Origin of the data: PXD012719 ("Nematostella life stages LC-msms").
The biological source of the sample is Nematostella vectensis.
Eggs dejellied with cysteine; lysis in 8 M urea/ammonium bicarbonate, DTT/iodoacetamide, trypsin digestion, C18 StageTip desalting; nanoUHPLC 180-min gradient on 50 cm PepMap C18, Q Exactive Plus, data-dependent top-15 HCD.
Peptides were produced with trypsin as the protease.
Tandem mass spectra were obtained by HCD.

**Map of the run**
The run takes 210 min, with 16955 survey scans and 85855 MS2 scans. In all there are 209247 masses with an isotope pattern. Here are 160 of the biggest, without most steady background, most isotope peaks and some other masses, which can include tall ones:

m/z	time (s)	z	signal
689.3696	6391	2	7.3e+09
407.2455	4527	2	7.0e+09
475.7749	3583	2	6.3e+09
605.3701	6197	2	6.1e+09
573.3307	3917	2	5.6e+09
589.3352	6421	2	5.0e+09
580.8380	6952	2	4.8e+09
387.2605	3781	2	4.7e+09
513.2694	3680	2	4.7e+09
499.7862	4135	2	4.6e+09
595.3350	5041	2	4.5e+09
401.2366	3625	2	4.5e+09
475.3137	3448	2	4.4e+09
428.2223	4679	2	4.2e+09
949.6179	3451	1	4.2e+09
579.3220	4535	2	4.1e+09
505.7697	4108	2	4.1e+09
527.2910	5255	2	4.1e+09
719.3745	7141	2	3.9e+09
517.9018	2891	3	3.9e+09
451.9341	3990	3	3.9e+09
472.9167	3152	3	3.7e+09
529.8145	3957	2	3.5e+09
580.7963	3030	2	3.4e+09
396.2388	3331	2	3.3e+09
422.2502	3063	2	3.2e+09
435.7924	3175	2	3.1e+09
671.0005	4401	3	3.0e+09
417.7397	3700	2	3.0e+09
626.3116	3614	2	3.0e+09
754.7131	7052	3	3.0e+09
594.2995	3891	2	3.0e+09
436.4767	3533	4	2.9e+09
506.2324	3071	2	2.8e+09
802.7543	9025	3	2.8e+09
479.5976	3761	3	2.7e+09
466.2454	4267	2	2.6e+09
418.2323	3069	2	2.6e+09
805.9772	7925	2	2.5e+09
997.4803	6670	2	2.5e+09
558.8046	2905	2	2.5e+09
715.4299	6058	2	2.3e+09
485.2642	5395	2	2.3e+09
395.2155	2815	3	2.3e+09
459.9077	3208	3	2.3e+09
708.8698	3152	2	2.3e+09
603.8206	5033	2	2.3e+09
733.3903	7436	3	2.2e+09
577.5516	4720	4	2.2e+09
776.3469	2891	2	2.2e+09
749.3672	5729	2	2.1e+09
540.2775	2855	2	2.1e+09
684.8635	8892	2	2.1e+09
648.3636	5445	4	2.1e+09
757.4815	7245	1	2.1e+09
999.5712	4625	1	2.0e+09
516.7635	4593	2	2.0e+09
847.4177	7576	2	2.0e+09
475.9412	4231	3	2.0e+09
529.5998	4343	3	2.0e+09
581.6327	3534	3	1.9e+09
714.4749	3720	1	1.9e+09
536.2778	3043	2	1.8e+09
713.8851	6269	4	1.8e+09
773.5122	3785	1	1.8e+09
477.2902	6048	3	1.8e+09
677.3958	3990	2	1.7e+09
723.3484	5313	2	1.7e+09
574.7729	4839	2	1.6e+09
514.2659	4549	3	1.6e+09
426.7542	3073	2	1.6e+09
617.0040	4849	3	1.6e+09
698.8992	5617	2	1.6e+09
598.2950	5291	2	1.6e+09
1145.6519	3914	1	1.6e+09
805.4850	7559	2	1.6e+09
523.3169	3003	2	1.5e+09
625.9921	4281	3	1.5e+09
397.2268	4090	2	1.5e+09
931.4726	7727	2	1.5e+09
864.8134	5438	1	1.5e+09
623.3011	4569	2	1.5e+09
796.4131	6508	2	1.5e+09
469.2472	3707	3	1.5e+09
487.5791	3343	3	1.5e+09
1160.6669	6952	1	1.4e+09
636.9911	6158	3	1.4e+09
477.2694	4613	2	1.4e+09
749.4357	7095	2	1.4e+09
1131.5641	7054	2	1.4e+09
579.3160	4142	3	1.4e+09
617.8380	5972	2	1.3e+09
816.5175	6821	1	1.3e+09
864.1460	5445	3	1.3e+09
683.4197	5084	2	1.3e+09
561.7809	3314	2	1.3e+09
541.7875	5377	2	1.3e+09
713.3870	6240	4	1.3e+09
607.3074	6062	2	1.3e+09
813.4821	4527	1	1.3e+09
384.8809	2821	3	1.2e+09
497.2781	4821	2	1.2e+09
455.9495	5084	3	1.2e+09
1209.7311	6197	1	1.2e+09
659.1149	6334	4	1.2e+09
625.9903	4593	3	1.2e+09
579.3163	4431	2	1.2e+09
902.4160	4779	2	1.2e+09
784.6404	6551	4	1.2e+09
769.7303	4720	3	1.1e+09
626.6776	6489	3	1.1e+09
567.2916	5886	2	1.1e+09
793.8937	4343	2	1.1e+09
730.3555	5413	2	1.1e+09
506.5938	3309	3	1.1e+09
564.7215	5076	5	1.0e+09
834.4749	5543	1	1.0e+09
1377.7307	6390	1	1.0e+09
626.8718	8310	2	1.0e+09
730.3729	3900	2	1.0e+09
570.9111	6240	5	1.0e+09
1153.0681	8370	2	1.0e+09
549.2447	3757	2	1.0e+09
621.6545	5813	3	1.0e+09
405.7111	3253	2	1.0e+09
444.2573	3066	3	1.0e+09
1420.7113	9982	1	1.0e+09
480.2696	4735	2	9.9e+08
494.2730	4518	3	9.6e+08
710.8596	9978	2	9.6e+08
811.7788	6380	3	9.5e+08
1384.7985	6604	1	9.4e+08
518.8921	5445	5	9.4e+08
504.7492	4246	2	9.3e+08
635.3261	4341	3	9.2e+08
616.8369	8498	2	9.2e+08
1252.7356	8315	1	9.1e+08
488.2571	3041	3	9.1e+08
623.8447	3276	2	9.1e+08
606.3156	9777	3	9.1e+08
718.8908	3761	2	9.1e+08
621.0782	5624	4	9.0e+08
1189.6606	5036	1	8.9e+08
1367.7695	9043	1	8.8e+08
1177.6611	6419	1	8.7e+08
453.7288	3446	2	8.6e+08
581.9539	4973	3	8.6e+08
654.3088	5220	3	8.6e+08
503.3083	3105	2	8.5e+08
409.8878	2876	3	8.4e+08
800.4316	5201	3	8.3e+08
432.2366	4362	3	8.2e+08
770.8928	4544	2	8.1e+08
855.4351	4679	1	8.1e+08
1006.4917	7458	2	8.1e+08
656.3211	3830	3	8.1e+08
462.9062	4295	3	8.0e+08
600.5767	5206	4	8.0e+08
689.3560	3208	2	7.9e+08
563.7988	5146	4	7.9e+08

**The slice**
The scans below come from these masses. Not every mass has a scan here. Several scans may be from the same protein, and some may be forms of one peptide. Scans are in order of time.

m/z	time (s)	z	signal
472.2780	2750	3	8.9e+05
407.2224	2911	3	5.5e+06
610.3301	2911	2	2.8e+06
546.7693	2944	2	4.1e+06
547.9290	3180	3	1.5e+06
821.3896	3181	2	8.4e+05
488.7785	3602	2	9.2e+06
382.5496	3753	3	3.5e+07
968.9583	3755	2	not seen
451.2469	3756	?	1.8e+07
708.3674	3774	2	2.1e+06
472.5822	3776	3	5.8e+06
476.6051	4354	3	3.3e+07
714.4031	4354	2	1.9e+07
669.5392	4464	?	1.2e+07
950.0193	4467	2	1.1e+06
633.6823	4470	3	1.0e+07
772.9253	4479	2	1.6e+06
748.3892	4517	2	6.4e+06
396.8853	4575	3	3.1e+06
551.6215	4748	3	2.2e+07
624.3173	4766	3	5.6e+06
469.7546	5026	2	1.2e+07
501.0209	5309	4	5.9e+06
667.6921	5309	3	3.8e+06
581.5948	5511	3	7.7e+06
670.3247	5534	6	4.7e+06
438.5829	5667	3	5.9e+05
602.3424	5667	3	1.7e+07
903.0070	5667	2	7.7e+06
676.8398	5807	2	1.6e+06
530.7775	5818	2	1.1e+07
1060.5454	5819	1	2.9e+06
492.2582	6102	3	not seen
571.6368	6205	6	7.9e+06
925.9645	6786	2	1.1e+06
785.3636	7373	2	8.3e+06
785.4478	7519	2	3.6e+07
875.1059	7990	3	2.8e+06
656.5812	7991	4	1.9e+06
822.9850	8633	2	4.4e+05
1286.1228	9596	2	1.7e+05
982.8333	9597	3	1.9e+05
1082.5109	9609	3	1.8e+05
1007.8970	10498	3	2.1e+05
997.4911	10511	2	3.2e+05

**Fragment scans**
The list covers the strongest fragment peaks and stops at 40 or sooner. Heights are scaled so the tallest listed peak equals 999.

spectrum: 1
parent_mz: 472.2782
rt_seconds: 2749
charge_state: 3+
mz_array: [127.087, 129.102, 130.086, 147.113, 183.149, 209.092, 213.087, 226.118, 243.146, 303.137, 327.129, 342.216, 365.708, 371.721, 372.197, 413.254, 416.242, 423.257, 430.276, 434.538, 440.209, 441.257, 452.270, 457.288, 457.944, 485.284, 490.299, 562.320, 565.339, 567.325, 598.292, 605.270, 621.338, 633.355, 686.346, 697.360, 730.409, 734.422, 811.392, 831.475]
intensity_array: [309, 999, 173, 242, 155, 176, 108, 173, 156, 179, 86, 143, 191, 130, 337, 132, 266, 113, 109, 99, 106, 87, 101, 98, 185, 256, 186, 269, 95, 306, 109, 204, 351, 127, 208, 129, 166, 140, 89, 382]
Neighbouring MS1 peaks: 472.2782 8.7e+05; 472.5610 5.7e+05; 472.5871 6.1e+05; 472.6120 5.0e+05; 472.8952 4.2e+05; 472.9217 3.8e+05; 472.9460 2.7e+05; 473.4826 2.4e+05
Peak assignments: no assignments
Match: unknown

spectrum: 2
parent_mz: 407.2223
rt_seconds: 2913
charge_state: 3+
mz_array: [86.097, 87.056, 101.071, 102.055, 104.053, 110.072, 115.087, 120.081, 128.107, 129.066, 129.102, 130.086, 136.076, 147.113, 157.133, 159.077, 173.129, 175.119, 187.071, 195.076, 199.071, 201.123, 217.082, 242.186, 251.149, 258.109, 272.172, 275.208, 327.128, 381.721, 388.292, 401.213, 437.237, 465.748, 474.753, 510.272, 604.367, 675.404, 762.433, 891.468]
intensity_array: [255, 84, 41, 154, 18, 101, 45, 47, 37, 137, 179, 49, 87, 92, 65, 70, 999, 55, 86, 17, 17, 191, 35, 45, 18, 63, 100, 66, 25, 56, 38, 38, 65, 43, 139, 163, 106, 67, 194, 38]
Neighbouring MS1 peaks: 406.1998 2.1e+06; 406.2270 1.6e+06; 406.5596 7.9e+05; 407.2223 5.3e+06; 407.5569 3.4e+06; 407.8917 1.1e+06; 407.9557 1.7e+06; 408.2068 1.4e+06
Peak assignments:
147.113,y1 +K
275.208,y2 +K
388.292,y3 +L
604.367,y5 +SE
675.404,y6 +A
762.433,y7 +S
381.721,y7++
474.753,y9++ +GE
510.272,y10++ +A
201.123,b2 +SL
129.102,y1-H2O
130.086,y1-NH3
437.237,y8-H2O++
465.748,y9-H2O++
173.129,a2
101.071,int AG-CO
129.066,int AG
159.077,int SA
187.071,int GE
199.071,int ES-H2O
217.082,int ES
242.186,int LK
258.109,int AGE
86.097,imm(L/I)
102.055,imm(E)
Match: SLAGESASELKK
ID confidence: 99%
Not ruled out: -
Protein: C-factor (NEMVEDRAFT_v1g175823, A7SZQ8)

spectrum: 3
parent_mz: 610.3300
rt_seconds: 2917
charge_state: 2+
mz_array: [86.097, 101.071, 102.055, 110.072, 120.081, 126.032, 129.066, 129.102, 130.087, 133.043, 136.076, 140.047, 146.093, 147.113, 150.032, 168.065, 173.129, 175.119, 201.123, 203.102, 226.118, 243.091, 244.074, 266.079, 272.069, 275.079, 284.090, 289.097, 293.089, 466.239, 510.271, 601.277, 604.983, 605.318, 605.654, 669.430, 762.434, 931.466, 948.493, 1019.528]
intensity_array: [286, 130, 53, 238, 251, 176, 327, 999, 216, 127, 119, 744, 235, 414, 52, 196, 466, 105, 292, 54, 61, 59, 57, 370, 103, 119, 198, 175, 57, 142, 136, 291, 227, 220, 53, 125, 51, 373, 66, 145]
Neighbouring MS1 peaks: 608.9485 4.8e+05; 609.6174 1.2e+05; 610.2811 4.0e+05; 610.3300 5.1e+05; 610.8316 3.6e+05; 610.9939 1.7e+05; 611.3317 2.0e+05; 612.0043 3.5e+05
The same neutral mass as scan 2, at another charge and at about the same time. Shared peaks include scan 2's b2, y1, y7 and y10++.
Peak assignments:
147.113,y1 +K
762.434,y7
948.493,y9 +GE
1019.528,y10 +A
510.271,y10++
201.123,b2 +SL
129.102,y1-H2O
130.087,y1-NH3
931.466,y9-NH3
466.239,y9-NH3++
173.129,a2
86.097,imm(L/I)
102.055,imm(E)
Match: SLAGESASELKK
ID confidence: 90%
Not ruled out: -
Protein: C-factor (NEMVEDRAFT_v1g175823, A7SZQ8)

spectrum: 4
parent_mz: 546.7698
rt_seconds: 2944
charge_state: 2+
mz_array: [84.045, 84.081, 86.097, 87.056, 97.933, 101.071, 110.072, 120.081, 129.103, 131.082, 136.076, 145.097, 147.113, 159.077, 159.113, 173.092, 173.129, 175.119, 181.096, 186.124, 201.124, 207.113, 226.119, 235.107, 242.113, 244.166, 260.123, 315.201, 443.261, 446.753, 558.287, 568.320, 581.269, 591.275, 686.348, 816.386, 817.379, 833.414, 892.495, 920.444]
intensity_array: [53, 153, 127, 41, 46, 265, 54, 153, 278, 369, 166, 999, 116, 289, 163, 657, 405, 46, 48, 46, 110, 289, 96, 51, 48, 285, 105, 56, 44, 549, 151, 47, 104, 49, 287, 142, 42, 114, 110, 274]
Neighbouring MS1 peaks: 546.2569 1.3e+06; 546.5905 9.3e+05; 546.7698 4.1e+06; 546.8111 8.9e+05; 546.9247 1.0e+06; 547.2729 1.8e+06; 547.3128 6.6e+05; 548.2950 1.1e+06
Peak assignments:
147.113,y1 +K
244.166,y2 +P
315.201,y3 +A
443.261,y4 +Q
558.287,y5 +D
686.348,y6 +Q
833.414,y7 +F
920.444,y8 +S
173.092,b2 +TA
260.123,b3 +S
129.103,y1-H2O
816.386,y7-NH3
242.113,b3-H2O
145.097,a2
131.082,int AS-CO
159.077,int AS
207.113,int SF-CO
235.107,int SF
84.045,imm(Q-NH3)
84.081,imm(K-NH3)
101.071,imm(Q)
120.081,imm(F)
Match: TASFQDQAPK
ID confidence: 99%
Not ruled out: -
Protein: C-factor (NEMVEDRAFT_v1g175823, A7SZQ8)

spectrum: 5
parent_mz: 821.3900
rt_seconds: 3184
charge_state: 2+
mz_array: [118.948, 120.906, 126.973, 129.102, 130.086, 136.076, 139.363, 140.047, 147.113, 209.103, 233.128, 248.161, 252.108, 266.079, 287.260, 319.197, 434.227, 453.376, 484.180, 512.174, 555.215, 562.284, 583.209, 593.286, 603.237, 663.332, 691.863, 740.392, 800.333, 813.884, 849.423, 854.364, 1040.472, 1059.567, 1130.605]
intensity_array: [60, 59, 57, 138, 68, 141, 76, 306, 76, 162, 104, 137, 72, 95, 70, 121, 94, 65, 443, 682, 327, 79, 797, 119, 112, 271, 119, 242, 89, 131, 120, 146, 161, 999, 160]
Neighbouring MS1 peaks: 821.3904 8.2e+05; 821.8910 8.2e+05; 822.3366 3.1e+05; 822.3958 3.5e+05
Peak assignments:
147.113,y1 +K
248.161,y2 +T
319.197,y3 +A
434.227,y4 +D
562.284,y5 +Q
663.332,y6 +T
1059.567,y10
1130.605,y11 +A
512.174,b5
583.209,b6 +A
129.102,y1-H2O
130.086,y1-NH3
484.180,a5
555.215,a6
209.103,int HA
Match: DDSGHAPLSVTQDATK
ID confidence: 99%
Not ruled out: -
Protein: Amino acid transporter transmembrane domain-containing protein (NEMVEDRAFT_v1g197940, A7RJA4)

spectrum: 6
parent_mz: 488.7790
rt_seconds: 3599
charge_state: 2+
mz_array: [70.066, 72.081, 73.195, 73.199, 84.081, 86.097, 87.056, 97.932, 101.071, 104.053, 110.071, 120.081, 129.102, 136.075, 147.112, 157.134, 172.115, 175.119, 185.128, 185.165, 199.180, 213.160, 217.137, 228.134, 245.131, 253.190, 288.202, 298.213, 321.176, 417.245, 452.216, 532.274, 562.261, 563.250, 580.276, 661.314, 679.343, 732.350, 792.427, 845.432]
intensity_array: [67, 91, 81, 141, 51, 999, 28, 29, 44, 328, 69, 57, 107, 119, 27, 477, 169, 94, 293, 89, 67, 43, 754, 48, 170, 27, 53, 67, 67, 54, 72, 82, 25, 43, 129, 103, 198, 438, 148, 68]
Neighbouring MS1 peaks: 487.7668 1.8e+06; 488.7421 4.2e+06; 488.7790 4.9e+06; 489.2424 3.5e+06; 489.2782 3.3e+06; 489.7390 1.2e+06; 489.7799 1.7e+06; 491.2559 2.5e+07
Peak assignments:
147.112,y1 +K
321.176,y3 +SS
452.216,y4 +M
580.276,y5 +Q
679.343,y6 +V
792.427,y7 +I
185.128,b2 +AL
298.213,b3 +I
129.102,y1-H2O
562.261,y5-H2O
563.250,y5-NH3
157.134,a2
185.165,int IV-CO
213.160,int IV
228.134,int VQ
72.081,imm(V)
84.081,imm(K-NH3)
86.097,imm(L/I)
101.071,imm(Q)
104.053,imm(M)
Match: ALIVQMSSK
ID confidence: 99%
Not ruled out: -
Protein: C-factor (NEMVEDRAFT_v1g175823, A7SZQ8)

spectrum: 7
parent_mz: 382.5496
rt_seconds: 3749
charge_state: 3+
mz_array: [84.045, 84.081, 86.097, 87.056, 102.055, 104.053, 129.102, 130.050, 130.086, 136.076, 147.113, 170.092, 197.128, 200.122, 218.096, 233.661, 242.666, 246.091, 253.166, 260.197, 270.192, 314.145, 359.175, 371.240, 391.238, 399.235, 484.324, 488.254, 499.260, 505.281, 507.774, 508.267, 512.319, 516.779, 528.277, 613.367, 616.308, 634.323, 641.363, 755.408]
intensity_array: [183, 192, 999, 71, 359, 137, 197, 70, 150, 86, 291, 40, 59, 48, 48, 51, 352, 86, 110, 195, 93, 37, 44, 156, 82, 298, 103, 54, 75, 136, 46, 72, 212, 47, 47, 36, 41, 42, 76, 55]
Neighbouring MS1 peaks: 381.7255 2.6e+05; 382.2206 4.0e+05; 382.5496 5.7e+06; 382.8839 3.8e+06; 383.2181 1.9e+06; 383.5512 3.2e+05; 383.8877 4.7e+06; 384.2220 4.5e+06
Peak assignments:
147.113,y1 +K
270.192,b2 +RI
399.235,b3 +E
200.122,b3++
512.319,b4 +L
641.363,b5 +E
129.102,y1-H2O
130.086,y1-NH3
616.308,y5-H2O
253.166,b2-NH3
371.240,a3
484.324,a4
613.367,a5
84.045,imm(E-H2O)
84.081,imm(K-NH3)
86.097,imm(L/I)
102.055,imm(E)
Match: RIELESRN(deam)K
ID confidence: 85%
Not ruled out: something else 15%
Protein: Acidic leucine-rich nuclear phosphoprotein 32 family member A (NEMVEDRAFT_v1g104042, A7S469)

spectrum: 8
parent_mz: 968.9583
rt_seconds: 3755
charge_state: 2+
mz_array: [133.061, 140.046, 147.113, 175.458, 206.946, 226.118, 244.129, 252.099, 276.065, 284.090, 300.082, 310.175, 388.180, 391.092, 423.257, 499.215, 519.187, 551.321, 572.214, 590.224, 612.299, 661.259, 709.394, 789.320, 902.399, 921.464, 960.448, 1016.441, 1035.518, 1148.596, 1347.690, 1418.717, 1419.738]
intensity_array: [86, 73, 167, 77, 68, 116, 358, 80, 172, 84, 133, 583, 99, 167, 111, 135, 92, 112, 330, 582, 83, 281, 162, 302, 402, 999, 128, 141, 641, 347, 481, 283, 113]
Peak assignments:
147.113,y1 +K
310.175,y2 +Y
423.257,y3 +I
551.321,y4 +Q
709.394,y6 +SA
921.464,y8 +PD
1035.518,y9 +N
1148.596,y10 +I
1347.690,y12 +AQ
1418.717,y13 +A
276.065,b2 +DC(cam)
391.092,b3 +D
519.187,b4 +K
590.224,b5 +A
661.259,b6 +A
789.320,b7 +Q
902.399,b8 +I
1016.441,b9 +N
572.214,b5-H2O
960.448,parent-NH3++
244.129,int DK
499.215,int PDSAQ
612.299,int PDSAQI
Match: DC(cam)DKAAQINPDSAQIYK
ID confidence: 99%
Not ruled out: -
Protein: Hsp70-interacting protein N-terminal domain-containing protein (NEMVEDRAFT_v1g79755, A7RFM8)

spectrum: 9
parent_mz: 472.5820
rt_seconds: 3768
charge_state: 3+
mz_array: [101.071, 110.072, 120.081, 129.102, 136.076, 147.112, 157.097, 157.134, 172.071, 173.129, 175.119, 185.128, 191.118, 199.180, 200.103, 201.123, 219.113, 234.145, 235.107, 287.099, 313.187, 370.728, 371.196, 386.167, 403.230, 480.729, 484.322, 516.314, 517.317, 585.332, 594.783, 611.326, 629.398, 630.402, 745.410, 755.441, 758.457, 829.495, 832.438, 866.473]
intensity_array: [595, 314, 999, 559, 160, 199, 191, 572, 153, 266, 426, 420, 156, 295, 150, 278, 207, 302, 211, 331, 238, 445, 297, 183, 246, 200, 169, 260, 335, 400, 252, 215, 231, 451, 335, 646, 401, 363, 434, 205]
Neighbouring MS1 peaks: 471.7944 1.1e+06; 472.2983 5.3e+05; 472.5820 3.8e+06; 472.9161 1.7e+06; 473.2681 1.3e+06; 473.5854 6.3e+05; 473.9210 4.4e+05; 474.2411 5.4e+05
Peak assignments:
147.112,y1 +K
234.145,y2 +S
585.332,y5 +TLH
755.441,y7 +GL
157.097,b2 +VG
386.167,b4 +ND
866.473,y8-NH3
129.102,a2
287.099,int GND
101.071,imm(Q)
110.072,imm(H)
120.081,imm(F)
Match: VGNDFQGLTLHSK
ID confidence: 99%
Not ruled out: -
Protein: VOC domain-containing protein (NEMVEDRAFT_v1g179620, A7RM33)

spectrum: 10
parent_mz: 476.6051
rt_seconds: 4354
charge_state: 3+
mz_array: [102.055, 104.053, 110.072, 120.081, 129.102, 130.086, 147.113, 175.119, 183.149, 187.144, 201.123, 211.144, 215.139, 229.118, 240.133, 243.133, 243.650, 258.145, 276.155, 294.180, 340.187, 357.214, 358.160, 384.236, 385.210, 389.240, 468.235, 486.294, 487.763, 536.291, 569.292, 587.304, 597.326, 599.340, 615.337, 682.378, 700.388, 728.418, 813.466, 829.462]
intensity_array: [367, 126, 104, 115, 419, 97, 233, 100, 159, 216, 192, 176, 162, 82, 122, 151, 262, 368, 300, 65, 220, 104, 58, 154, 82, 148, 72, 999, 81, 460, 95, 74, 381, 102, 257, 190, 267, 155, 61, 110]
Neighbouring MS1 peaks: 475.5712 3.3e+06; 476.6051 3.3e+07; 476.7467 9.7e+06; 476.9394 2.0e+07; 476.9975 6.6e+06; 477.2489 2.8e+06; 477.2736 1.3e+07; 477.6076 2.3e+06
Peak assignments:
147.113,y1 +K
276.155,y2 +E
389.240,y3 +L
486.294,y4 +P
243.650,y4++
615.337,y5 +E
728.418,y6 +L
829.462,y7 +T
357.214,b3 +IKD
599.340,b5 +LE
700.388,b6 +T
813.466,b7 +L
129.102,y1-H2O
130.086,y1-NH3
258.145,y2-H2O
597.326,y5-H2O
340.187,b3-NH3
682.378,b6-H2O
183.149,int PL-CO
187.144,int TL-CO
201.123,int DL-CO
211.144,int PL
215.139,int TL
229.118,int DL
243.133,int LE
358.160,int DLE
102.055,imm(E)
Match: IKDLETLEPLEK
ID confidence: 99%
Not ruled out: -
Protein: Acidic leucine-rich nuclear phosphoprotein 32 family member A (NEMVEDRAFT_v1g104042, A7S469)

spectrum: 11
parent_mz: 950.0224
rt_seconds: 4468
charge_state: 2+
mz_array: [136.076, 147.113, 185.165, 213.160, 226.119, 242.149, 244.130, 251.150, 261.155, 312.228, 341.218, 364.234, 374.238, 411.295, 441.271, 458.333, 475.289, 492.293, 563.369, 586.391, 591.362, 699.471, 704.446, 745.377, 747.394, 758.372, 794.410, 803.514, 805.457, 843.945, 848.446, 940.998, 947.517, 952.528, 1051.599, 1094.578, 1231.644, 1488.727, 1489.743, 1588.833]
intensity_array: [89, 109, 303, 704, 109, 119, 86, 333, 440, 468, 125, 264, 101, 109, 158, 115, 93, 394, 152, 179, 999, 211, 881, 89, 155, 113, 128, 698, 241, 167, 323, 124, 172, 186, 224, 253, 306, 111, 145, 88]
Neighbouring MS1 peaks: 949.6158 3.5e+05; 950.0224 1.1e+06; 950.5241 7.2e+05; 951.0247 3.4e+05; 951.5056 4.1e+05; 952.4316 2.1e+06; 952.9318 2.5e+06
Peak assignments:
147.113,y1 +K
261.155,y2 +N
374.238,y3 +L
475.289,y4 +T
747.394,y7 +GTN
848.446,y8 +T
947.517,y9 +V
1094.578,y10 +F
1231.644,y11 +H
794.410,y14++ +VEQ
843.945,y15++ +V
213.160,b2 +VL
312.228,b3 +V
411.295,b4 +V
805.457,b7 +EQH
952.528,b8 +F
1051.599,b9 +V
244.130,y2-NH3
185.165,a2
441.271,int LVVE
Match: VLVVEQHFVTGTNTLNK
ID confidence: 99%
Not ruled out: -
Protein: Uncharacterized protein (NEMVEDRAFT_v1g242428, A7S2M2)

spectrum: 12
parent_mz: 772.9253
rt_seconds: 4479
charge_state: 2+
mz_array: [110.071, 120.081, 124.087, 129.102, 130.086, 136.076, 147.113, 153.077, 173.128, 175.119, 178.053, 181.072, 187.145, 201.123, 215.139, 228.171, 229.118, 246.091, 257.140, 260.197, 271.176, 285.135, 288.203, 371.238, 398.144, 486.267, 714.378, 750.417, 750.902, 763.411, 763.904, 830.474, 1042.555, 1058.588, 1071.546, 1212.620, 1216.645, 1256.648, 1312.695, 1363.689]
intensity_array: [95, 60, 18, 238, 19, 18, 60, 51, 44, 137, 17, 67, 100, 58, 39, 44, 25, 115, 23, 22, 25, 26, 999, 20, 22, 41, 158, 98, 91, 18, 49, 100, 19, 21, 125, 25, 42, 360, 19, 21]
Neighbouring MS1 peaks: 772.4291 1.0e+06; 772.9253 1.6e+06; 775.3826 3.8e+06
Peak assignments:
175.119,y1 +R
288.203,y2 +I
830.474,y7
1058.588,y9 +ID
215.139,b2 +TI
371.238,b3 +R
486.267,b4 +D
714.378,b6 +ID
1042.555,b9 +VTQ
1256.648,b11 +VD
271.176,y2-NH3
1312.695,y11-NH3
187.145,a2
173.128,int VT-CO
201.123,int VT
229.118,int DI
Match: TIRDIDVTQVDIR via the M+1 peak
ID confidence: 99%
Not ruled out: -
Protein: Uncharacterized protein (NEMVEDRAFT_v1g242428, A7S2M2)

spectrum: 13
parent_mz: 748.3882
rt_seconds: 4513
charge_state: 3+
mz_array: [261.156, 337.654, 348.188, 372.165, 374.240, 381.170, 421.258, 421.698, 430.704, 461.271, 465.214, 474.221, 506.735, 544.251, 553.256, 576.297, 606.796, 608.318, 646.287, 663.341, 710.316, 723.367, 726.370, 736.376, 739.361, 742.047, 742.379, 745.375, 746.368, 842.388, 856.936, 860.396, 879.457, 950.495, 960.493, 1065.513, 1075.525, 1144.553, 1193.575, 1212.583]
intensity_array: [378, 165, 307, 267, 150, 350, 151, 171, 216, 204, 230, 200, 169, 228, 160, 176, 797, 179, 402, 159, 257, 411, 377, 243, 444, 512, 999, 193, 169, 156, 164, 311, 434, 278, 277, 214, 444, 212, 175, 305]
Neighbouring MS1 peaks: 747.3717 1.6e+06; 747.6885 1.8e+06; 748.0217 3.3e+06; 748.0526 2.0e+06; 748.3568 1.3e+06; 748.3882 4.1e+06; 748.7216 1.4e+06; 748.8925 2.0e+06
Peak assignments:
608.318,y6
745.375,y7 +H
860.396,y8 +D
430.704,y8++
1144.553,y11 +GQV
856.936,y16++
842.388,y8-H2O
421.698,y8-H2O++
742.047,parent-H2O+++
742.379,parent-NH3+++
Match: QC(cam)KLELVQVGQVDHGTAFGR via the M+1 peak
ID confidence: 85%
Not ruled out: something else 15%
Protein: VOC domain-containing protein (NEMVEDRAFT_v1g179620, A7RM33)

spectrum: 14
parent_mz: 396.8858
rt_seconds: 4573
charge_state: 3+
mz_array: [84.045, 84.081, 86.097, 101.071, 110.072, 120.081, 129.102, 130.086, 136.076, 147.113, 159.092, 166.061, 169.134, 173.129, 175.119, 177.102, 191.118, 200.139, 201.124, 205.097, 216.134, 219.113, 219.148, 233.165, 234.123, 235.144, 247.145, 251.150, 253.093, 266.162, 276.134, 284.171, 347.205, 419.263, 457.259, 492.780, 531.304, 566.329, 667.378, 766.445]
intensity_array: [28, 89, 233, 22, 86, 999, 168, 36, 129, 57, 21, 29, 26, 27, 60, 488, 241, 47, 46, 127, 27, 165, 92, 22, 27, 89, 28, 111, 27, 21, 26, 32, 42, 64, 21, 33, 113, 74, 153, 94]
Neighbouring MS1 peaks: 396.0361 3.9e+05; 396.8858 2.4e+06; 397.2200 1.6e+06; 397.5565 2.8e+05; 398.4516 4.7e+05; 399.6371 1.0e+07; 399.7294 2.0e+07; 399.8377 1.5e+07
Peak assignments:
147.113,y1 +K
419.263,y4 +GSK
566.329,y5 +F
667.378,y6 +T
766.445,y7 +V
457.259,y8++ +F
492.780,y9++ +A
205.097,b2 +GF
276.134,b3 +A
129.102,y1-H2O
130.086,y1-NH3
177.102,a2
173.129,int VT-CO
191.118,int FA-CO
201.124,int VT
216.134,int SK
219.113,int FA
219.148,int FV-CO
247.145,int FV
84.081,imm(K-NH3)
120.081,imm(F)
Match: GFAFVTFGSKK
ID confidence: 99%
Not ruled out: -
Protein: Serine/arginine-rich splicing factor 2 (NEMVEDRAFT_v1g172093, A7SMB0)

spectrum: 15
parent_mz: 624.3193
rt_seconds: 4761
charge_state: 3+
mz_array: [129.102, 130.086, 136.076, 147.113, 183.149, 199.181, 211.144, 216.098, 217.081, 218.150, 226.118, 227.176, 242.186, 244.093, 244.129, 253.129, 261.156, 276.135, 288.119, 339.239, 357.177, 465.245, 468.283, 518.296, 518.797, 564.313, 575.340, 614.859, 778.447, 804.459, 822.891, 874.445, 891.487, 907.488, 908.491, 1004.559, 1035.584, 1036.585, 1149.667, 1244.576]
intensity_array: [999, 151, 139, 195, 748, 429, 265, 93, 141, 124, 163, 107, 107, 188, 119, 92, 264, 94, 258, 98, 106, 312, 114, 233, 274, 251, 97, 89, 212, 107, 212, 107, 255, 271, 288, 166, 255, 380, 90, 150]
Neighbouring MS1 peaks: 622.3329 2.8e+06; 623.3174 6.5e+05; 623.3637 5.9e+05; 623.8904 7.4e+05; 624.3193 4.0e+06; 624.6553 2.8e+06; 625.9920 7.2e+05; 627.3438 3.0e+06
Peak assignments:
147.113,y1 +K
218.150,y2 +A
1244.576,y11
822.891,y15++
227.176,b2 +LL
129.102,y1-H2O
130.086,y1-NH3
199.181,a2
136.076,imm(Y)
Match: LLSEAIAADKSDEYFAK
ID confidence: 90%
Not ruled out: -
Protein: VOC domain-containing protein (NEMVEDRAFT_v1g179620, A7RM33)

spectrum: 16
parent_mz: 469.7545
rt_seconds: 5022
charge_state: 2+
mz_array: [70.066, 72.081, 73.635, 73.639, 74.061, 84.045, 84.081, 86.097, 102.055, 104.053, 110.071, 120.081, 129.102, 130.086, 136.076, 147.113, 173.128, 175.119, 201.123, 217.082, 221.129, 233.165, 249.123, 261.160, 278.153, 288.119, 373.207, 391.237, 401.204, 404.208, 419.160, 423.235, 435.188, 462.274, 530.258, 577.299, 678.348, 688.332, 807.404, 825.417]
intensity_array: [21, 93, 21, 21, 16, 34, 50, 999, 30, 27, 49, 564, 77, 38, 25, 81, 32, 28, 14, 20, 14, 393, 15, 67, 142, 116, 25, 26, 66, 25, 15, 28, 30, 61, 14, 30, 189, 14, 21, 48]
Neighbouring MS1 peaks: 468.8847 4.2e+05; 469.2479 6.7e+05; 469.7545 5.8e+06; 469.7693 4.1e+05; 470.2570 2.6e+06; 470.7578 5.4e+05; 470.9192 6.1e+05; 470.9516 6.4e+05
Peak assignments:
147.113,y1 +K
278.153,y2 +M
391.237,y3 +I
462.274,y4 +A
577.299,y5 +D
678.348,y6 +T
825.417,y7 +F
261.160,b2 +LF
129.102,y1-H2O
130.086,y1-NH3
807.404,y7-H2O
404.208,y7-H2O++
530.258,b5-H2O
233.165,a2
217.082,int TD
221.129,int FT-CO
249.123,int FT
288.119,int TDA
401.204,int TDAI
435.188,int FTDA
74.061,imm(T)
84.081,imm(K-NH3)
86.097,imm(L/I)
104.053,imm(M)
120.081,imm(F)
Match: LFTDAIMK
ID confidence: 99%
Not ruled out: -
Protein: Hsp70-interacting protein N-terminal domain-containing protein (NEMVEDRAFT_v1g79755, A7RFM8)

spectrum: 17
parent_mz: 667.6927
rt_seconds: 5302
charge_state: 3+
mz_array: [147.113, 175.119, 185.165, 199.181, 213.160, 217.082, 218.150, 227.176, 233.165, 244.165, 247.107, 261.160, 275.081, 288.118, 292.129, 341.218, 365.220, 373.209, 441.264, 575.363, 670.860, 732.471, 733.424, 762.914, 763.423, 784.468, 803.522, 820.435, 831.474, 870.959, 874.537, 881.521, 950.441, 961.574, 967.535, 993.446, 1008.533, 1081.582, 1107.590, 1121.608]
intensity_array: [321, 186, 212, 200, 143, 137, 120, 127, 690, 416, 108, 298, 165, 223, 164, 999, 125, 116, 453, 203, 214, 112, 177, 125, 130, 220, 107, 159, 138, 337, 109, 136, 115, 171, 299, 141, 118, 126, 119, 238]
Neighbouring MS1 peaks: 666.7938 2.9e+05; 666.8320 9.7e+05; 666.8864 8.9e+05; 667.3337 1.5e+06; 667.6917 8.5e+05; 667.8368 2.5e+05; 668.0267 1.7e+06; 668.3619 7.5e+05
Peak assignments:
147.113,y1 +K
218.150,y2 +A
365.220,y3 +F
733.424,y7
967.535,y9 +PH
1081.582,y10 +N
670.860,y12++ +MK
820.435,y15++ +DAI
870.959,y16++ +T
261.160,b2 +LF
233.165,a2
288.118,int TDA
Match: LFTDAIMKNPHSAPLFAK
ID confidence: 99%
Not ruled out: -
Protein: Hsp70-interacting protein N-terminal domain-containing protein (NEMVEDRAFT_v1g79755, A7RFM8)

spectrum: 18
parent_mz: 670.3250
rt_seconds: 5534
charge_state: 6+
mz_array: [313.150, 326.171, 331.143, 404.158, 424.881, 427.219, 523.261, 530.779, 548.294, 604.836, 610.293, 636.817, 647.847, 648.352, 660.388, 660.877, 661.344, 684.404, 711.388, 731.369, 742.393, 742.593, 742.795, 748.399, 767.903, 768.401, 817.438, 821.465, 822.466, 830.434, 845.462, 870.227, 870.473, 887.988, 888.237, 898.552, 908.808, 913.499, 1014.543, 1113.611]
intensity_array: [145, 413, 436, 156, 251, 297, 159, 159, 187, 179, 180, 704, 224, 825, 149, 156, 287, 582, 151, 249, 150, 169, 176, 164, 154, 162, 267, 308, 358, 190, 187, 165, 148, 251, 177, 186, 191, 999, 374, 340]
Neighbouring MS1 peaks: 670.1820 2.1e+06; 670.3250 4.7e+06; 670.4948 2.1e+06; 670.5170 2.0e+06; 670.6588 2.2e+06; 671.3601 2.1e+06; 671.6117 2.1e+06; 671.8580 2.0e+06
Peak assignments:
731.369,y6
830.434,y7 +V
530.779,y9++ +MV
636.817,y11++ +PD
424.881,y11+++
331.143,b3 +LGC(cam)
Match: LGC(cam)PNFTFPNHTPTPGHGVTTSLFYPDMVVHQGHPR via the M+1 peak
ID confidence: 55%
Not ruled out: something else 45%
Protein: Glutamate--cysteine ligase (NEMVEDRAFT_v1g180776, A7RQE0), if the peptide is right

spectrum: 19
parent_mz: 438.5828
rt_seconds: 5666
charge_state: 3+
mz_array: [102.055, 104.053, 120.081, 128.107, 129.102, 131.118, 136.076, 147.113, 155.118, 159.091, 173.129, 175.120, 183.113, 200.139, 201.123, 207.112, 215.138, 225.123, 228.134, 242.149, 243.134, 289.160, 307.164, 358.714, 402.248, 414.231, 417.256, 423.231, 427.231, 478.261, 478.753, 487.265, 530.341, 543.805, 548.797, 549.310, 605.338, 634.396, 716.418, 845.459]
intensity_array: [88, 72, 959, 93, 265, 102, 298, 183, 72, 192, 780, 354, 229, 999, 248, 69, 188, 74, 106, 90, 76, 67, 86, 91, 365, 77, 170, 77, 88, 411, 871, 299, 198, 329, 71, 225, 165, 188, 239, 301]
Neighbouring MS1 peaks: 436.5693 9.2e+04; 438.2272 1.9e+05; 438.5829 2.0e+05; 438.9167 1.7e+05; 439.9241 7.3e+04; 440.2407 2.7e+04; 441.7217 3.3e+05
Peak assignments:
175.120,y1 +R
417.256,y3 +NK
530.341,y4 +L
716.418,y5 +W
358.714,y5++
845.459,y6 +E
423.231,y6++
487.265,y7++ +Q
543.805,y8++ +I
228.134,b2 +NL
414.231,y6-H2O++
478.261,y7-H2O++
478.753,y7-NH3++
200.139,a2
242.149,int IQ
102.055,imm(E)
159.091,imm(W)
Match: NLIQEWLNKR
ID confidence: 99%
Not ruled out: -
Protein: alkaline phosphatase (NEMVEDRAFT_v1g162264, A7RSL3)

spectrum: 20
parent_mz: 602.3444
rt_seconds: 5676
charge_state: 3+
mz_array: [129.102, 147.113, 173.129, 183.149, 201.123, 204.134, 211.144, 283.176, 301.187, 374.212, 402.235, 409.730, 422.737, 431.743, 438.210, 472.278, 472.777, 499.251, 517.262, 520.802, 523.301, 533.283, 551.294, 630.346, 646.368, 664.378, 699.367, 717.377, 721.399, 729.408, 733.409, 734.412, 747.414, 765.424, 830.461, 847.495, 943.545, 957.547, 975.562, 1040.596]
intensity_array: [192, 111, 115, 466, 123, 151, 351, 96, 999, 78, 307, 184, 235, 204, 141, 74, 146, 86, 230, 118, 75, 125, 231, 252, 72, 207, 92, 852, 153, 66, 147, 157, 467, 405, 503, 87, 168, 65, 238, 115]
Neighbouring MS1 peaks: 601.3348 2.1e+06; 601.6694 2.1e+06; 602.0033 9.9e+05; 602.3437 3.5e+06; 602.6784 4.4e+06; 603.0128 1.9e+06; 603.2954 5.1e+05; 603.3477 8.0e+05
Peak assignments:
147.113,y1 +K
204.134,y2 +G
301.187,y3 +P
402.235,y4 +T
517.262,y5 +D
630.346,y6 +L
717.377,y7 +S
830.461,y8 +I
943.545,y9 +L
472.278,y9++
1040.596,y10 +P
520.802,y10++
438.210,b5
551.294,b6 +I
664.378,b7 +L
765.424,b8 +T
431.743,b9++ +P
975.562,b10 +L
129.102,y1-H2O
283.176,y3-H2O
499.251,y5-H2O
699.367,y7-H2O
533.283,b6-H2O
646.368,b7-H2O
747.414,b8-H2O
374.212,b8-H2O++
422.737,b9-H2O++
957.547,b10-H2O
523.301,a6
173.129,int IS-CO
183.149,int PL-CO
201.123,int IS
211.144,int PL
Match: AAGHTILTPLISLDTPGK
ID confidence: 99%
Not ruled out: -
Protein: VOC domain-containing protein (NEMVEDRAFT_v1g179620, A7RM33)

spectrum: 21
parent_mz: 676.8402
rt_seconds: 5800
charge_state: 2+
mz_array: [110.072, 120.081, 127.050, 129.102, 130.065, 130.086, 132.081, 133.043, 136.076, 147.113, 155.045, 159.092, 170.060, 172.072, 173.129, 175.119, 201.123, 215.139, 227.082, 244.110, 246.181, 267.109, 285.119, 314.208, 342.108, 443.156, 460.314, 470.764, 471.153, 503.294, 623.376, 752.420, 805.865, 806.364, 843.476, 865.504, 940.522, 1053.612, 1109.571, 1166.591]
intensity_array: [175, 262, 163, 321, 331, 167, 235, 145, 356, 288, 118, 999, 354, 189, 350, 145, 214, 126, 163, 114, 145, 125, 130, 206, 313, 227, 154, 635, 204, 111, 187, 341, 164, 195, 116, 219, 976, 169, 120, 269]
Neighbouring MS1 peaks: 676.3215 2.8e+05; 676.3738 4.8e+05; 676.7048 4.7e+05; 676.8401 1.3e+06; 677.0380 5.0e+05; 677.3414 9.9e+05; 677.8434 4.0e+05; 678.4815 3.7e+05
Peak assignments:
147.113,y1 +K
246.181,y2 +V
460.314,y4 +TL
623.376,y5 +Y
752.420,y6 +E
865.504,y7 +I
1109.571,y9 +DE
1166.591,y10 +G
244.110,b2 +WG
129.102,y1-H2O
130.086,y1-NH3
314.208,int TLV
136.076,imm(Y)
159.092,imm(W)
Match: WGDEIEYTLVK
ID confidence: 99%
Not ruled out: -
Protein: Glutamate--cysteine ligase (NEMVEDRAFT_v1g180776, A7RQE0)

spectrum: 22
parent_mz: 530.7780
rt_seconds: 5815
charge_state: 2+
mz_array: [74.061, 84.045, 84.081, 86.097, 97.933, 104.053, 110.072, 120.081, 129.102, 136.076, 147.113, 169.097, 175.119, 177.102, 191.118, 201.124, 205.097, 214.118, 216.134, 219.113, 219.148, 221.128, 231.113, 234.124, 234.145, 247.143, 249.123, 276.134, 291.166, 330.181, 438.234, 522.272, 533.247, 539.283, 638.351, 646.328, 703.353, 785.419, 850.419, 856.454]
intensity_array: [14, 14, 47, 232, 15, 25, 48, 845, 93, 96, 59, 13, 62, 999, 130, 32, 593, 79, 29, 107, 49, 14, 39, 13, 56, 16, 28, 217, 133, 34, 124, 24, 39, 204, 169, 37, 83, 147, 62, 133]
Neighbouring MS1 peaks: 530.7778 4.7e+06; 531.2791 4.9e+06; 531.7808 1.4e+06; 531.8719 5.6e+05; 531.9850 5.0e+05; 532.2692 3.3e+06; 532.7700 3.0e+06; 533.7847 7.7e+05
Against scan 14, this peptide measures about 128.09 Da lighter. The peaks in common include scan 14's b2, b3 and y1. Moved by the same mass: scan 14's y4 to 291.166 (y3 here), y5 to 438.234 (y4 here), y6 to 539.283 (y5 here), y7 to 638.351 (y6 here).
Peak assignments:
147.113,y1 +K
234.145,y2 +S
291.166,y3 +G
438.234,y4 +F
539.283,y5 +T
638.351,y6 +V
785.419,y7 +F
856.454,y8 +A
205.097,b2 +GF
276.134,b3 +A
522.272,b5 +FV
129.102,y1-H2O
216.134,y2-H2O
177.102,a2
191.118,int FA-CO
201.124,int VT
219.113,int FA
219.148,int FV-CO
221.128,int TF-CO
231.113,int TF-H2O
247.143,int FV
249.123,int TF
74.061,imm(T)
84.081,imm(K-NH3)
120.081,imm(F)
Match: GFAFVTFGSK
ID confidence: 99%
Not ruled out: -
Protein: Serine/arginine-rich splicing factor 2 (NEMVEDRAFT_v1g172093, A7SMB0)

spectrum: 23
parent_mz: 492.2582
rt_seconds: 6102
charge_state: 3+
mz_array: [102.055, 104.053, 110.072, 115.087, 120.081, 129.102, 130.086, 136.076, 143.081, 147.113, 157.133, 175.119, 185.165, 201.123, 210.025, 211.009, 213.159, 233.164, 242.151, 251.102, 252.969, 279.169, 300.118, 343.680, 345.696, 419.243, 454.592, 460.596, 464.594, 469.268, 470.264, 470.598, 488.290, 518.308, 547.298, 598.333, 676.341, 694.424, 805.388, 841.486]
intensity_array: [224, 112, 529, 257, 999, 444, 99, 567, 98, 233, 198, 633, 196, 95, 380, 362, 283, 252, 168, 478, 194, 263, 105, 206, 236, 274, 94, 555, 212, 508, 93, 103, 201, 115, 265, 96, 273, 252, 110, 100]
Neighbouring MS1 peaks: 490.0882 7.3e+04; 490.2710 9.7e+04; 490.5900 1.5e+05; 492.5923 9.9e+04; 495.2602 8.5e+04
Peak assignments:
175.119,y1 +R
419.243,y3 +MI
547.298,y4 +Q
676.341,y5 +E
805.388,y6 +E
242.151,b3 +AGL
470.264,b5 +LD
102.055,imm(E)
104.053,imm(M)
Match: AGLLDVTEEQMIR
ID confidence: 99%
Not ruled out: -
Protein: C-factor (NEMVEDRAFT_v1g175823, A7SZQ8)

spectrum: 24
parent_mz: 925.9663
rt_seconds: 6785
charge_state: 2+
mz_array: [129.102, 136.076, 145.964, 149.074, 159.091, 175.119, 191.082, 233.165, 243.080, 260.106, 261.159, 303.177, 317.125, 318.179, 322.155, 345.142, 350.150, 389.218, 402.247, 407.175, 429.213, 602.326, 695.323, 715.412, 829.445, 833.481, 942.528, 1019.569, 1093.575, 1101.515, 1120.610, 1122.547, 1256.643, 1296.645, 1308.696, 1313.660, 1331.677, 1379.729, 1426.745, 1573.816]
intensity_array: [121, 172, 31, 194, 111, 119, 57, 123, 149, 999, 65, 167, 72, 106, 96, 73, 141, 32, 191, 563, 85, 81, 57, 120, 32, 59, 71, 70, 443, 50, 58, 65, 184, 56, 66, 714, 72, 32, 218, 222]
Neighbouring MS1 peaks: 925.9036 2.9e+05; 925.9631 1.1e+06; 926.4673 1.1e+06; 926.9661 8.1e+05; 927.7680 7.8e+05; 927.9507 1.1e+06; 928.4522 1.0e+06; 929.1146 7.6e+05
Peak assignments:
175.119,y1 +R
833.481,y7
1019.569,y8 +W
1120.610,y9 +T
1308.696,y11 +ST
1379.729,y12 +A
715.412,y6-NH3
602.326,y10-H2O++
159.091,imm(W)
Match: GTDPTASTTWTFSPILR
ID confidence: 90%
Not ruled out: -
Protein: Trs120/TRAPPC9 fourth Ig-like domain-containing protein (NEMVEDRAFT_v1g248813, A7T860)

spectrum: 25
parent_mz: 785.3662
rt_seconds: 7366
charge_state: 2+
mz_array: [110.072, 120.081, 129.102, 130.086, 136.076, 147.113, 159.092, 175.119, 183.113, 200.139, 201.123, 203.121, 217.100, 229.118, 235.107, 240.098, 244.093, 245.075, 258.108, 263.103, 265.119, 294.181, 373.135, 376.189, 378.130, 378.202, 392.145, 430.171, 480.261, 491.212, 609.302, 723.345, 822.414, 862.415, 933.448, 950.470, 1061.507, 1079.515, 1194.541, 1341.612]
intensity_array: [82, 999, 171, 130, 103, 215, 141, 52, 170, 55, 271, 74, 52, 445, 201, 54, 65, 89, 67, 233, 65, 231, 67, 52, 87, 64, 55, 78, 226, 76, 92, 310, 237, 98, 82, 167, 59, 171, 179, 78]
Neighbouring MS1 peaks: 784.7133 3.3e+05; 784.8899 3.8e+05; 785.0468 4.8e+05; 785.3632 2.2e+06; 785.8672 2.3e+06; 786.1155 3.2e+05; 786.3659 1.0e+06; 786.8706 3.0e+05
Peak assignments:
147.113,y1 +K
294.181,y2 +F
480.261,y3 +W
609.302,y4 +E
723.345,y5 +N
822.414,y6 +V
950.470,y7 +Q
1079.515,y8 +E
1194.541,y9 +D
1341.612,y10 +F
229.118,b2 +LD
376.189,b3 +F
491.212,b4 +D
129.102,y1-H2O
130.086,y1-NH3
933.448,y7-NH3
1061.507,y8-H2O
201.123,a2
235.107,int DF-CO
240.098,int EQ-H2O
244.093,int NE
245.075,int DE
258.108,int EQ
263.103,int DF
373.135,int DEQ
378.130,int DFD
392.145,int FDE
430.171,int NEW
120.081,imm(F)
159.092,imm(W)
Match: LDFDEQVNEWFK
ID confidence: 99%
Not ruled out: -
Protein: Hsp70-interacting protein N-terminal domain-containing protein (NEMVEDRAFT_v1g79755, A7RFM8)

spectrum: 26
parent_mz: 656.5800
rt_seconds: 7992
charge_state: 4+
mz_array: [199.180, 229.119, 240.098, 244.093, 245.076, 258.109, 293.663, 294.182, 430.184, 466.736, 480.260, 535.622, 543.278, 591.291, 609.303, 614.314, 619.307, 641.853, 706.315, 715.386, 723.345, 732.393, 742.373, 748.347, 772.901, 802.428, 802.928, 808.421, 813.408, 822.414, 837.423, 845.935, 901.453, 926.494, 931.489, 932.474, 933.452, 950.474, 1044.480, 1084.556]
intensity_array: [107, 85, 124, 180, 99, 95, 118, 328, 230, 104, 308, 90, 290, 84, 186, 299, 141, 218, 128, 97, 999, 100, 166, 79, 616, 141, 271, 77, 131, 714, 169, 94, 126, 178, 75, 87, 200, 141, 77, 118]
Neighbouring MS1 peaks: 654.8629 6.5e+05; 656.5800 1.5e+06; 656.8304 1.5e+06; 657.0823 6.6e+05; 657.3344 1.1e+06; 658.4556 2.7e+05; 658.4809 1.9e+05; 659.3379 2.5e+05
Relative to scan 25, the neutral mass is about 1053.57 Da heavier. The peaks in common include that scan's y2, y3, y4, y5, y6 and y7.
Peak assignments:
294.182,y2 +FK
480.260,y3 +W
609.303,y4 +E
723.345,y5 +N
822.414,y6 +V
950.474,y7 +Q
543.278,b5
614.314,b6 +A
742.373,b7 +Q
813.408,b8 +A
926.494,b9 +L
641.853,b12++ +KLD
715.386,b13++ +F
772.901,b14++ +D
837.423,b15++ +E
901.453,b16++ +Q
591.291,y4-H2O
706.315,y5-NH3
933.452,y7-NH3
466.736,y7-H2O++
229.119,int DL
240.098,int EQ-H2O
244.093,int NE
245.076,int DE
258.109,int EQ
Match: ADKDLAQALKLDFDEQVNEWFK
ID confidence: 99%
Not ruled out: -
Protein: Hsp70-interacting protein N-terminal domain-containing protein (NEMVEDRAFT_v1g79755, A7RFM8)

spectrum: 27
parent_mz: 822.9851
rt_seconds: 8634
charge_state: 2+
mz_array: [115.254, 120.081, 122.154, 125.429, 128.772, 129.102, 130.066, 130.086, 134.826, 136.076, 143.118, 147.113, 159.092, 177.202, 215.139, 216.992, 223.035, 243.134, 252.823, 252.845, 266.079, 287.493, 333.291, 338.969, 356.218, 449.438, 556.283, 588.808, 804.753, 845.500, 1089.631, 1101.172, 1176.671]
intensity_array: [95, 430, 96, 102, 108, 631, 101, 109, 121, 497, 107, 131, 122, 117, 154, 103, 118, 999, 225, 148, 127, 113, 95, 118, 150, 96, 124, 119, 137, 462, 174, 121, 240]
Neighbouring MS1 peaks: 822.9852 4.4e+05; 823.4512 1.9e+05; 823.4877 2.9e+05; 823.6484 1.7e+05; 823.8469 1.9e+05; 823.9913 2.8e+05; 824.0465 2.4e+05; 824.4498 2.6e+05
Peak assignments:
147.113,y1 +K
845.500,y8
1089.631,y10 +MI
1176.671,y11 +S
243.134,b2 +LE
356.218,b3 +I
129.102,y1-H2O
130.086,y1-NH3
215.139,a2
Match: LEILSMINVGLTTLK
ID confidence: 90%
Not ruled out: -
Protein: Acidic leucine-rich nuclear phosphoprotein 32 family member A (NEMVEDRAFT_v1g104042, A7S469)

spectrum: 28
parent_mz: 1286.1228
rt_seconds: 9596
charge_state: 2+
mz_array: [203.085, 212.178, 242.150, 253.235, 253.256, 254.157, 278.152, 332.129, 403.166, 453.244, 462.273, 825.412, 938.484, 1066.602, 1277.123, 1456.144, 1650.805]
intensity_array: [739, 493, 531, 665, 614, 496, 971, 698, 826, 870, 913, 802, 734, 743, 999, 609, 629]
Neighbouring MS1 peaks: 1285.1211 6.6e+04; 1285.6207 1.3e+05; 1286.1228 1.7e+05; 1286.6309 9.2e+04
Peak assignments:
278.152,y2 +MK
462.273,y4 +AI
825.412,y7 +FTD
938.484,y8 +L
1066.602,y9 +K
203.085,b2 +AM
332.129,b3 +E
403.166,b4 +A
Match: AMEAMNEGNLEEAIKLFTDAIMK via the M+2 peak
ID confidence: 85%
Not ruled out: something else 15%
Protein: Hsp70-interacting protein N-terminal domain-containing protein (NEMVEDRAFT_v1g79755, A7RFM8)

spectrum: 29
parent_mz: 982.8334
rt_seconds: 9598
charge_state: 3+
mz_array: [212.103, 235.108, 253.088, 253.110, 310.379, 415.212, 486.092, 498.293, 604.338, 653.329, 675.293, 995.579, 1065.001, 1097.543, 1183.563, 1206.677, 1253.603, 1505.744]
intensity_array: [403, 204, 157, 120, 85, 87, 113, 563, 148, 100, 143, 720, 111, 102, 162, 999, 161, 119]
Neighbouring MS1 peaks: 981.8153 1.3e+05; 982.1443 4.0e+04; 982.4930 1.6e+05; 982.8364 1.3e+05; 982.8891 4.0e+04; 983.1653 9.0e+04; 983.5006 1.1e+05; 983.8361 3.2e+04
Peak assignments: no assignments
Match: no peptide assigned

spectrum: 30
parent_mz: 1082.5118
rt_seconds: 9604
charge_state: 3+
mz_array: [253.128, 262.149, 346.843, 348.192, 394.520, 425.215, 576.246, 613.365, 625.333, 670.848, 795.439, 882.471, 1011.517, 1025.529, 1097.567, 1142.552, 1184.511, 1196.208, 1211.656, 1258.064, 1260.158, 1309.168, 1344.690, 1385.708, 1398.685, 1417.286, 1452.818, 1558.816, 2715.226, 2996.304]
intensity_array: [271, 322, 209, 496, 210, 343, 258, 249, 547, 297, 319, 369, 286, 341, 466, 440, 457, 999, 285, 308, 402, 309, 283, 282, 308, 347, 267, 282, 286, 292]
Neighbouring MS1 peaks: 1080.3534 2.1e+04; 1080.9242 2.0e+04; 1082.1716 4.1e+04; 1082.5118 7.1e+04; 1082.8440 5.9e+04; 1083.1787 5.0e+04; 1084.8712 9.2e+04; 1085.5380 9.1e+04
Peak assignments:
262.149,y2 +SR
425.215,y3 +Y
625.333,y5 +SL
795.439,y7 +GI
882.471,y8 +S
1011.517,y9 +E
1142.552,y10 +M
1398.685,y12 +QQ
348.192,b3 +SIF
Match: SIFYFPETLPQMFNMQQMESGISLYSR via the M+1 peak
ID confidence: 85%
Not ruled out: something else 15%
Protein: Heat shock protein 75 kDa, mitochondrial (NEMVEDRAFT_v1g162107, A7RS03)

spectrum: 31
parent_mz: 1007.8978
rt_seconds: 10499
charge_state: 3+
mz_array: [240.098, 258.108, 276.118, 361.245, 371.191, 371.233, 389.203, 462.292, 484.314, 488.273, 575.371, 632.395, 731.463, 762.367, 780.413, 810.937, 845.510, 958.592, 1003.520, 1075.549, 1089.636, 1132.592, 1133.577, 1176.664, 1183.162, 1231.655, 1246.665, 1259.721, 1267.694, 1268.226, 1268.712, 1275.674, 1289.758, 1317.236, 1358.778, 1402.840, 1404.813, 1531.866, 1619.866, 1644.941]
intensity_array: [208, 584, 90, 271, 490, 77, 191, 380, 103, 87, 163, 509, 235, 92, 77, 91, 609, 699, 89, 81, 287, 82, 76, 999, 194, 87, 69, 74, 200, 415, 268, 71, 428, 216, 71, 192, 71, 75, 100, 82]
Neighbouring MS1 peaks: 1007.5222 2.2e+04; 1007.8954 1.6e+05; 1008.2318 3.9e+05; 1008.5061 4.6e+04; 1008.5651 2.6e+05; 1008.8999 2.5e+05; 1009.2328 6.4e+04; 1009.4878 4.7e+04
Against scan 27, this peptide measures about 1376.72 Da heavier. The peaks in common include scan 27's y8, y10 and y11. Shifted by that mass: that scan's b2 to 1619.866 (b15 here).
Peak assignments:
361.245,y3 +TLK
462.292,y4 +T
575.371,y5 +L
632.395,y6 +G
731.463,y7 +V
845.510,y8 +N
958.592,y9 +I
1089.636,y10 +M
1176.664,y11 +S
1289.758,y12 +L
1402.840,y13 +I
1531.866,y14 +E
1644.941,y15 +L
1267.694,y23++
1317.236,y24++ +V
276.118,b3 +STS
389.203,b4 +I
488.273,b5 +V
1619.866,b15
258.108,b3-H2O
371.191,b4-H2O
484.314,int KLEI
Match: STSIVGLTDEFVKLEILSMINVGLTTLK
ID confidence: 99%
Not ruled out: -
Protein: Acidic leucine-rich nuclear phosphoprotein 32 family member A (NEMVEDRAFT_v1g104042, A7S469)

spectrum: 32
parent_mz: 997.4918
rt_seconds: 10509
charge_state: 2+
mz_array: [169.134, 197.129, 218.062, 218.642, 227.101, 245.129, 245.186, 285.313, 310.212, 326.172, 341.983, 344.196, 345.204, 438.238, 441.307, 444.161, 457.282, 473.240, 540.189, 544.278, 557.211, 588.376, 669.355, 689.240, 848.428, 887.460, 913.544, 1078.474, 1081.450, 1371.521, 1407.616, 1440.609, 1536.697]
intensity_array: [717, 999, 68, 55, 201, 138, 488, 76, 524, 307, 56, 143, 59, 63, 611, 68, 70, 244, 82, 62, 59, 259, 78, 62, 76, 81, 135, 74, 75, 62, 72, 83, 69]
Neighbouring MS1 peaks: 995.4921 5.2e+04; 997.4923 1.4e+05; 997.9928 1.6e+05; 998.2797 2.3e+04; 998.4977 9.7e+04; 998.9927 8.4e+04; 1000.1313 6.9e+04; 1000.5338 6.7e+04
Peak assignments:
245.186,y2 +IL
441.307,y4 +PV
588.376,y5 +F
913.544,y8 +PEV
218.062,b2 +GC(cam)
1081.450,b10
689.240,b7-NH3
310.212,int PVI
326.172,int DLP
344.196,int VFP
457.282,int FPVI
473.240,int FDLP
Match: GC(cam)NGMSVFDLPEVFPVIL
ID confidence: 90%
Not ruled out: -
Protein: Phytanoyl-CoA dioxygenase (NEMVEDRAFT_v1g238308, A7RHI1)

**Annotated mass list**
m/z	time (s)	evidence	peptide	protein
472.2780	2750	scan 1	unknown	-
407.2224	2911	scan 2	SLAGESASELKK	C-factor (A7SZQ8)
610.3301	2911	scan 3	SLAGESASELKK	C-factor (A7SZQ8)
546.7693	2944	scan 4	TASFQDQAPK	C-factor (A7SZQ8)
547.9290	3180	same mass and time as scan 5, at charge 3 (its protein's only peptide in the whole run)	DDSGHAPLSVTQDATK	Amino acid transporter transmembrane domain-containing protein (A7RJA4) (rests on one peptide)
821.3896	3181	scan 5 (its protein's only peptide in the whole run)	DDSGHAPLSVTQDATK	Amino acid transporter transmembrane domain-containing protein (A7RJA4) (rests on one peptide)
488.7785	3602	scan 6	ALIVQMSSK	C-factor (A7SZQ8)
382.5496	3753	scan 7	RIELESRN(deam)K	Acidic leucine-rich nuclear phosphoprotein 32 family member A (A7S469)
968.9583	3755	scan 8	DC(cam)DKAAQINPDSAQIYK	Hsp70-interacting protein N-terminal domain-containing protein (A7RFM8)
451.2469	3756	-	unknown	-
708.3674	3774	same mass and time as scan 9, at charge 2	VGNDFQGLTLHSK	VOC domain-containing protein (A7RM33)
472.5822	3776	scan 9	VGNDFQGLTLHSK	VOC domain-containing protein (A7RM33)
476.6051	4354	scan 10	IKDLETLEPLEK	Acidic leucine-rich nuclear phosphoprotein 32 family member A (A7S469)
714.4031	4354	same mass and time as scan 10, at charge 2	IKDLETLEPLEK	Acidic leucine-rich nuclear phosphoprotein 32 family member A (A7S469)
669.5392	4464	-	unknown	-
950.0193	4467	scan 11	VLVVEQHFVTGTNTLNK	Uncharacterized protein (A7S2M2)
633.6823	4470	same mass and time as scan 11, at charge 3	VLVVEQHFVTGTNTLNK	Uncharacterized protein (A7S2M2)
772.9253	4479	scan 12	TIRDIDVTQVDIR via the M+1 peak	Uncharacterized protein (A7S2M2)
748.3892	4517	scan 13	QC(cam)KLELVQVGQVDHGTAFGR via the M+1 peak	VOC domain-containing protein (A7RM33)
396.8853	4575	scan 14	GFAFVTFGSKK	Serine/arginine-rich splicing factor 2 (A7SMB0)
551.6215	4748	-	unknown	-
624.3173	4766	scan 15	LLSEAIAADKSDEYFAK	VOC domain-containing protein (A7RM33)
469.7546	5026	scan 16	LFTDAIMK	Hsp70-interacting protein N-terminal domain-containing protein (A7RFM8)
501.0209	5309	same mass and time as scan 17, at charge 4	LFTDAIMKNPHSAPLFAK	Hsp70-interacting protein N-terminal domain-containing protein (A7RFM8)
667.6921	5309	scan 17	LFTDAIMKNPHSAPLFAK	Hsp70-interacting protein N-terminal domain-containing protein (A7RFM8)
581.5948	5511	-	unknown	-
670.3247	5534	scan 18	LGC(cam)PNFTFPNHTPTPGHGVTTSLFYPDMVVHQGHPR via the M+1 peak (uncertain)	Glutamate--cysteine ligase (A7RQE0), if the peptide is right
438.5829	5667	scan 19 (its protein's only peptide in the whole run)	NLIQEWLNKR	alkaline phosphatase (A7RSL3) (rests on one peptide)
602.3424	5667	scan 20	AAGHTILTPLISLDTPGK	VOC domain-containing protein (A7RM33)
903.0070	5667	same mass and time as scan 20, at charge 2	AAGHTILTPLISLDTPGK	VOC domain-containing protein (A7RM33)
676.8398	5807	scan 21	WGDEIEYTLVK	Glutamate--cysteine ligase (A7RQE0)
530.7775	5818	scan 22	GFAFVTFGSK	Serine/arginine-rich splicing factor 2 (A7SMB0)
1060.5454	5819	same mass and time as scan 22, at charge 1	GFAFVTFGSK	Serine/arginine-rich splicing factor 2 (A7SMB0)
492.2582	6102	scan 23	AGLLDVTEEQMIR	C-factor (A7SZQ8)
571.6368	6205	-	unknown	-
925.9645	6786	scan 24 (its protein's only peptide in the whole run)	GTDPTASTTWTFSPILR	Trs120/TRAPPC9 fourth Ig-like domain-containing protein (A7T860) (rests on one peptide)
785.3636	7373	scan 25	LDFDEQVNEWFK	Hsp70-interacting protein N-terminal domain-containing protein (A7RFM8)
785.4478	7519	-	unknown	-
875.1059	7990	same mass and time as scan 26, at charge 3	ADKDLAQALKLDFDEQVNEWFK	Hsp70-interacting protein N-terminal domain-containing protein (A7RFM8)
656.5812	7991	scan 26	ADKDLAQALKLDFDEQVNEWFK	Hsp70-interacting protein N-terminal domain-containing protein (A7RFM8)
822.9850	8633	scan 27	LEILSMINVGLTTLK	Acidic leucine-rich nuclear phosphoprotein 32 family member A (A7S469)
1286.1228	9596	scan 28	AMEAMNEGNLEEAIKLFTDAIMK via the M+2 peak	Hsp70-interacting protein N-terminal domain-containing protein (A7RFM8)
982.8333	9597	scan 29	unknown	-
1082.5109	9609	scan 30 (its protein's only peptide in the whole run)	SIFYFPETLPQMFNMQQMESGISLYSR via the M+1 peak	Heat shock protein 75 kDa, mitochondrial (A7RS03) (rests on one peptide)
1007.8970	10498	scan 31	STSIVGLTDEFVKLEILSMINVGLTTLK	Acidic leucine-rich nuclear phosphoprotein 32 family member A (A7S469)
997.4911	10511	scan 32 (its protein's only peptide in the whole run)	GC(cam)NGMSVFDLPEVFPVIL	Phytanoyl-CoA dioxygenase (A7RHI1) (rests on one peptide)

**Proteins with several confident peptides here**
- Scans 2, 3, 4, 6 and 23: 4 peptides of C-factor (NEMVEDRAFT_v1g175823, A7SZQ8). These scans cover residues 41-52, 102-114, 140-149 and 153-161 of its 254 residues.
- Scans 7, 10, 27 and 31: 4 peptides of Acidic leucine-rich nuclear phosphoprotein 32 family member A (NEMVEDRAFT_v1g104042, A7S469). These scans cover residues 4-12, 27-54 and 95-106 of its 145 residues.
- Scans 8, 16, 17, 25, 26 and 28: 6 peptides of Hsp70-interacting protein N-terminal domain-containing protein (NEMVEDRAFT_v1g79755, A7RFM8). These scans cover residues 114-146, 163-179 and 194-215 of its 238 residues.
- Scans 9, 13, 15 and 20: 4 peptides of VOC domain-containing protein (NEMVEDRAFT_v1g179620, A7RM33). These scans cover residues 82-94, 178-197, 216-233 and 270-286 of its 294 residues.
- Scans 11 and 12: 2 peptides of Uncharacterized protein (NEMVEDRAFT_v1g242428, A7S2M2). These scans cover residues 122-138 and 152-164 of its 337 residues.
- Scans 14 and 22: 2 peptides of Serine/arginine-rich splicing factor 2 (NEMVEDRAFT_v1g172093, A7SMB0). These scans cover residues 46-56 of its 139 residues.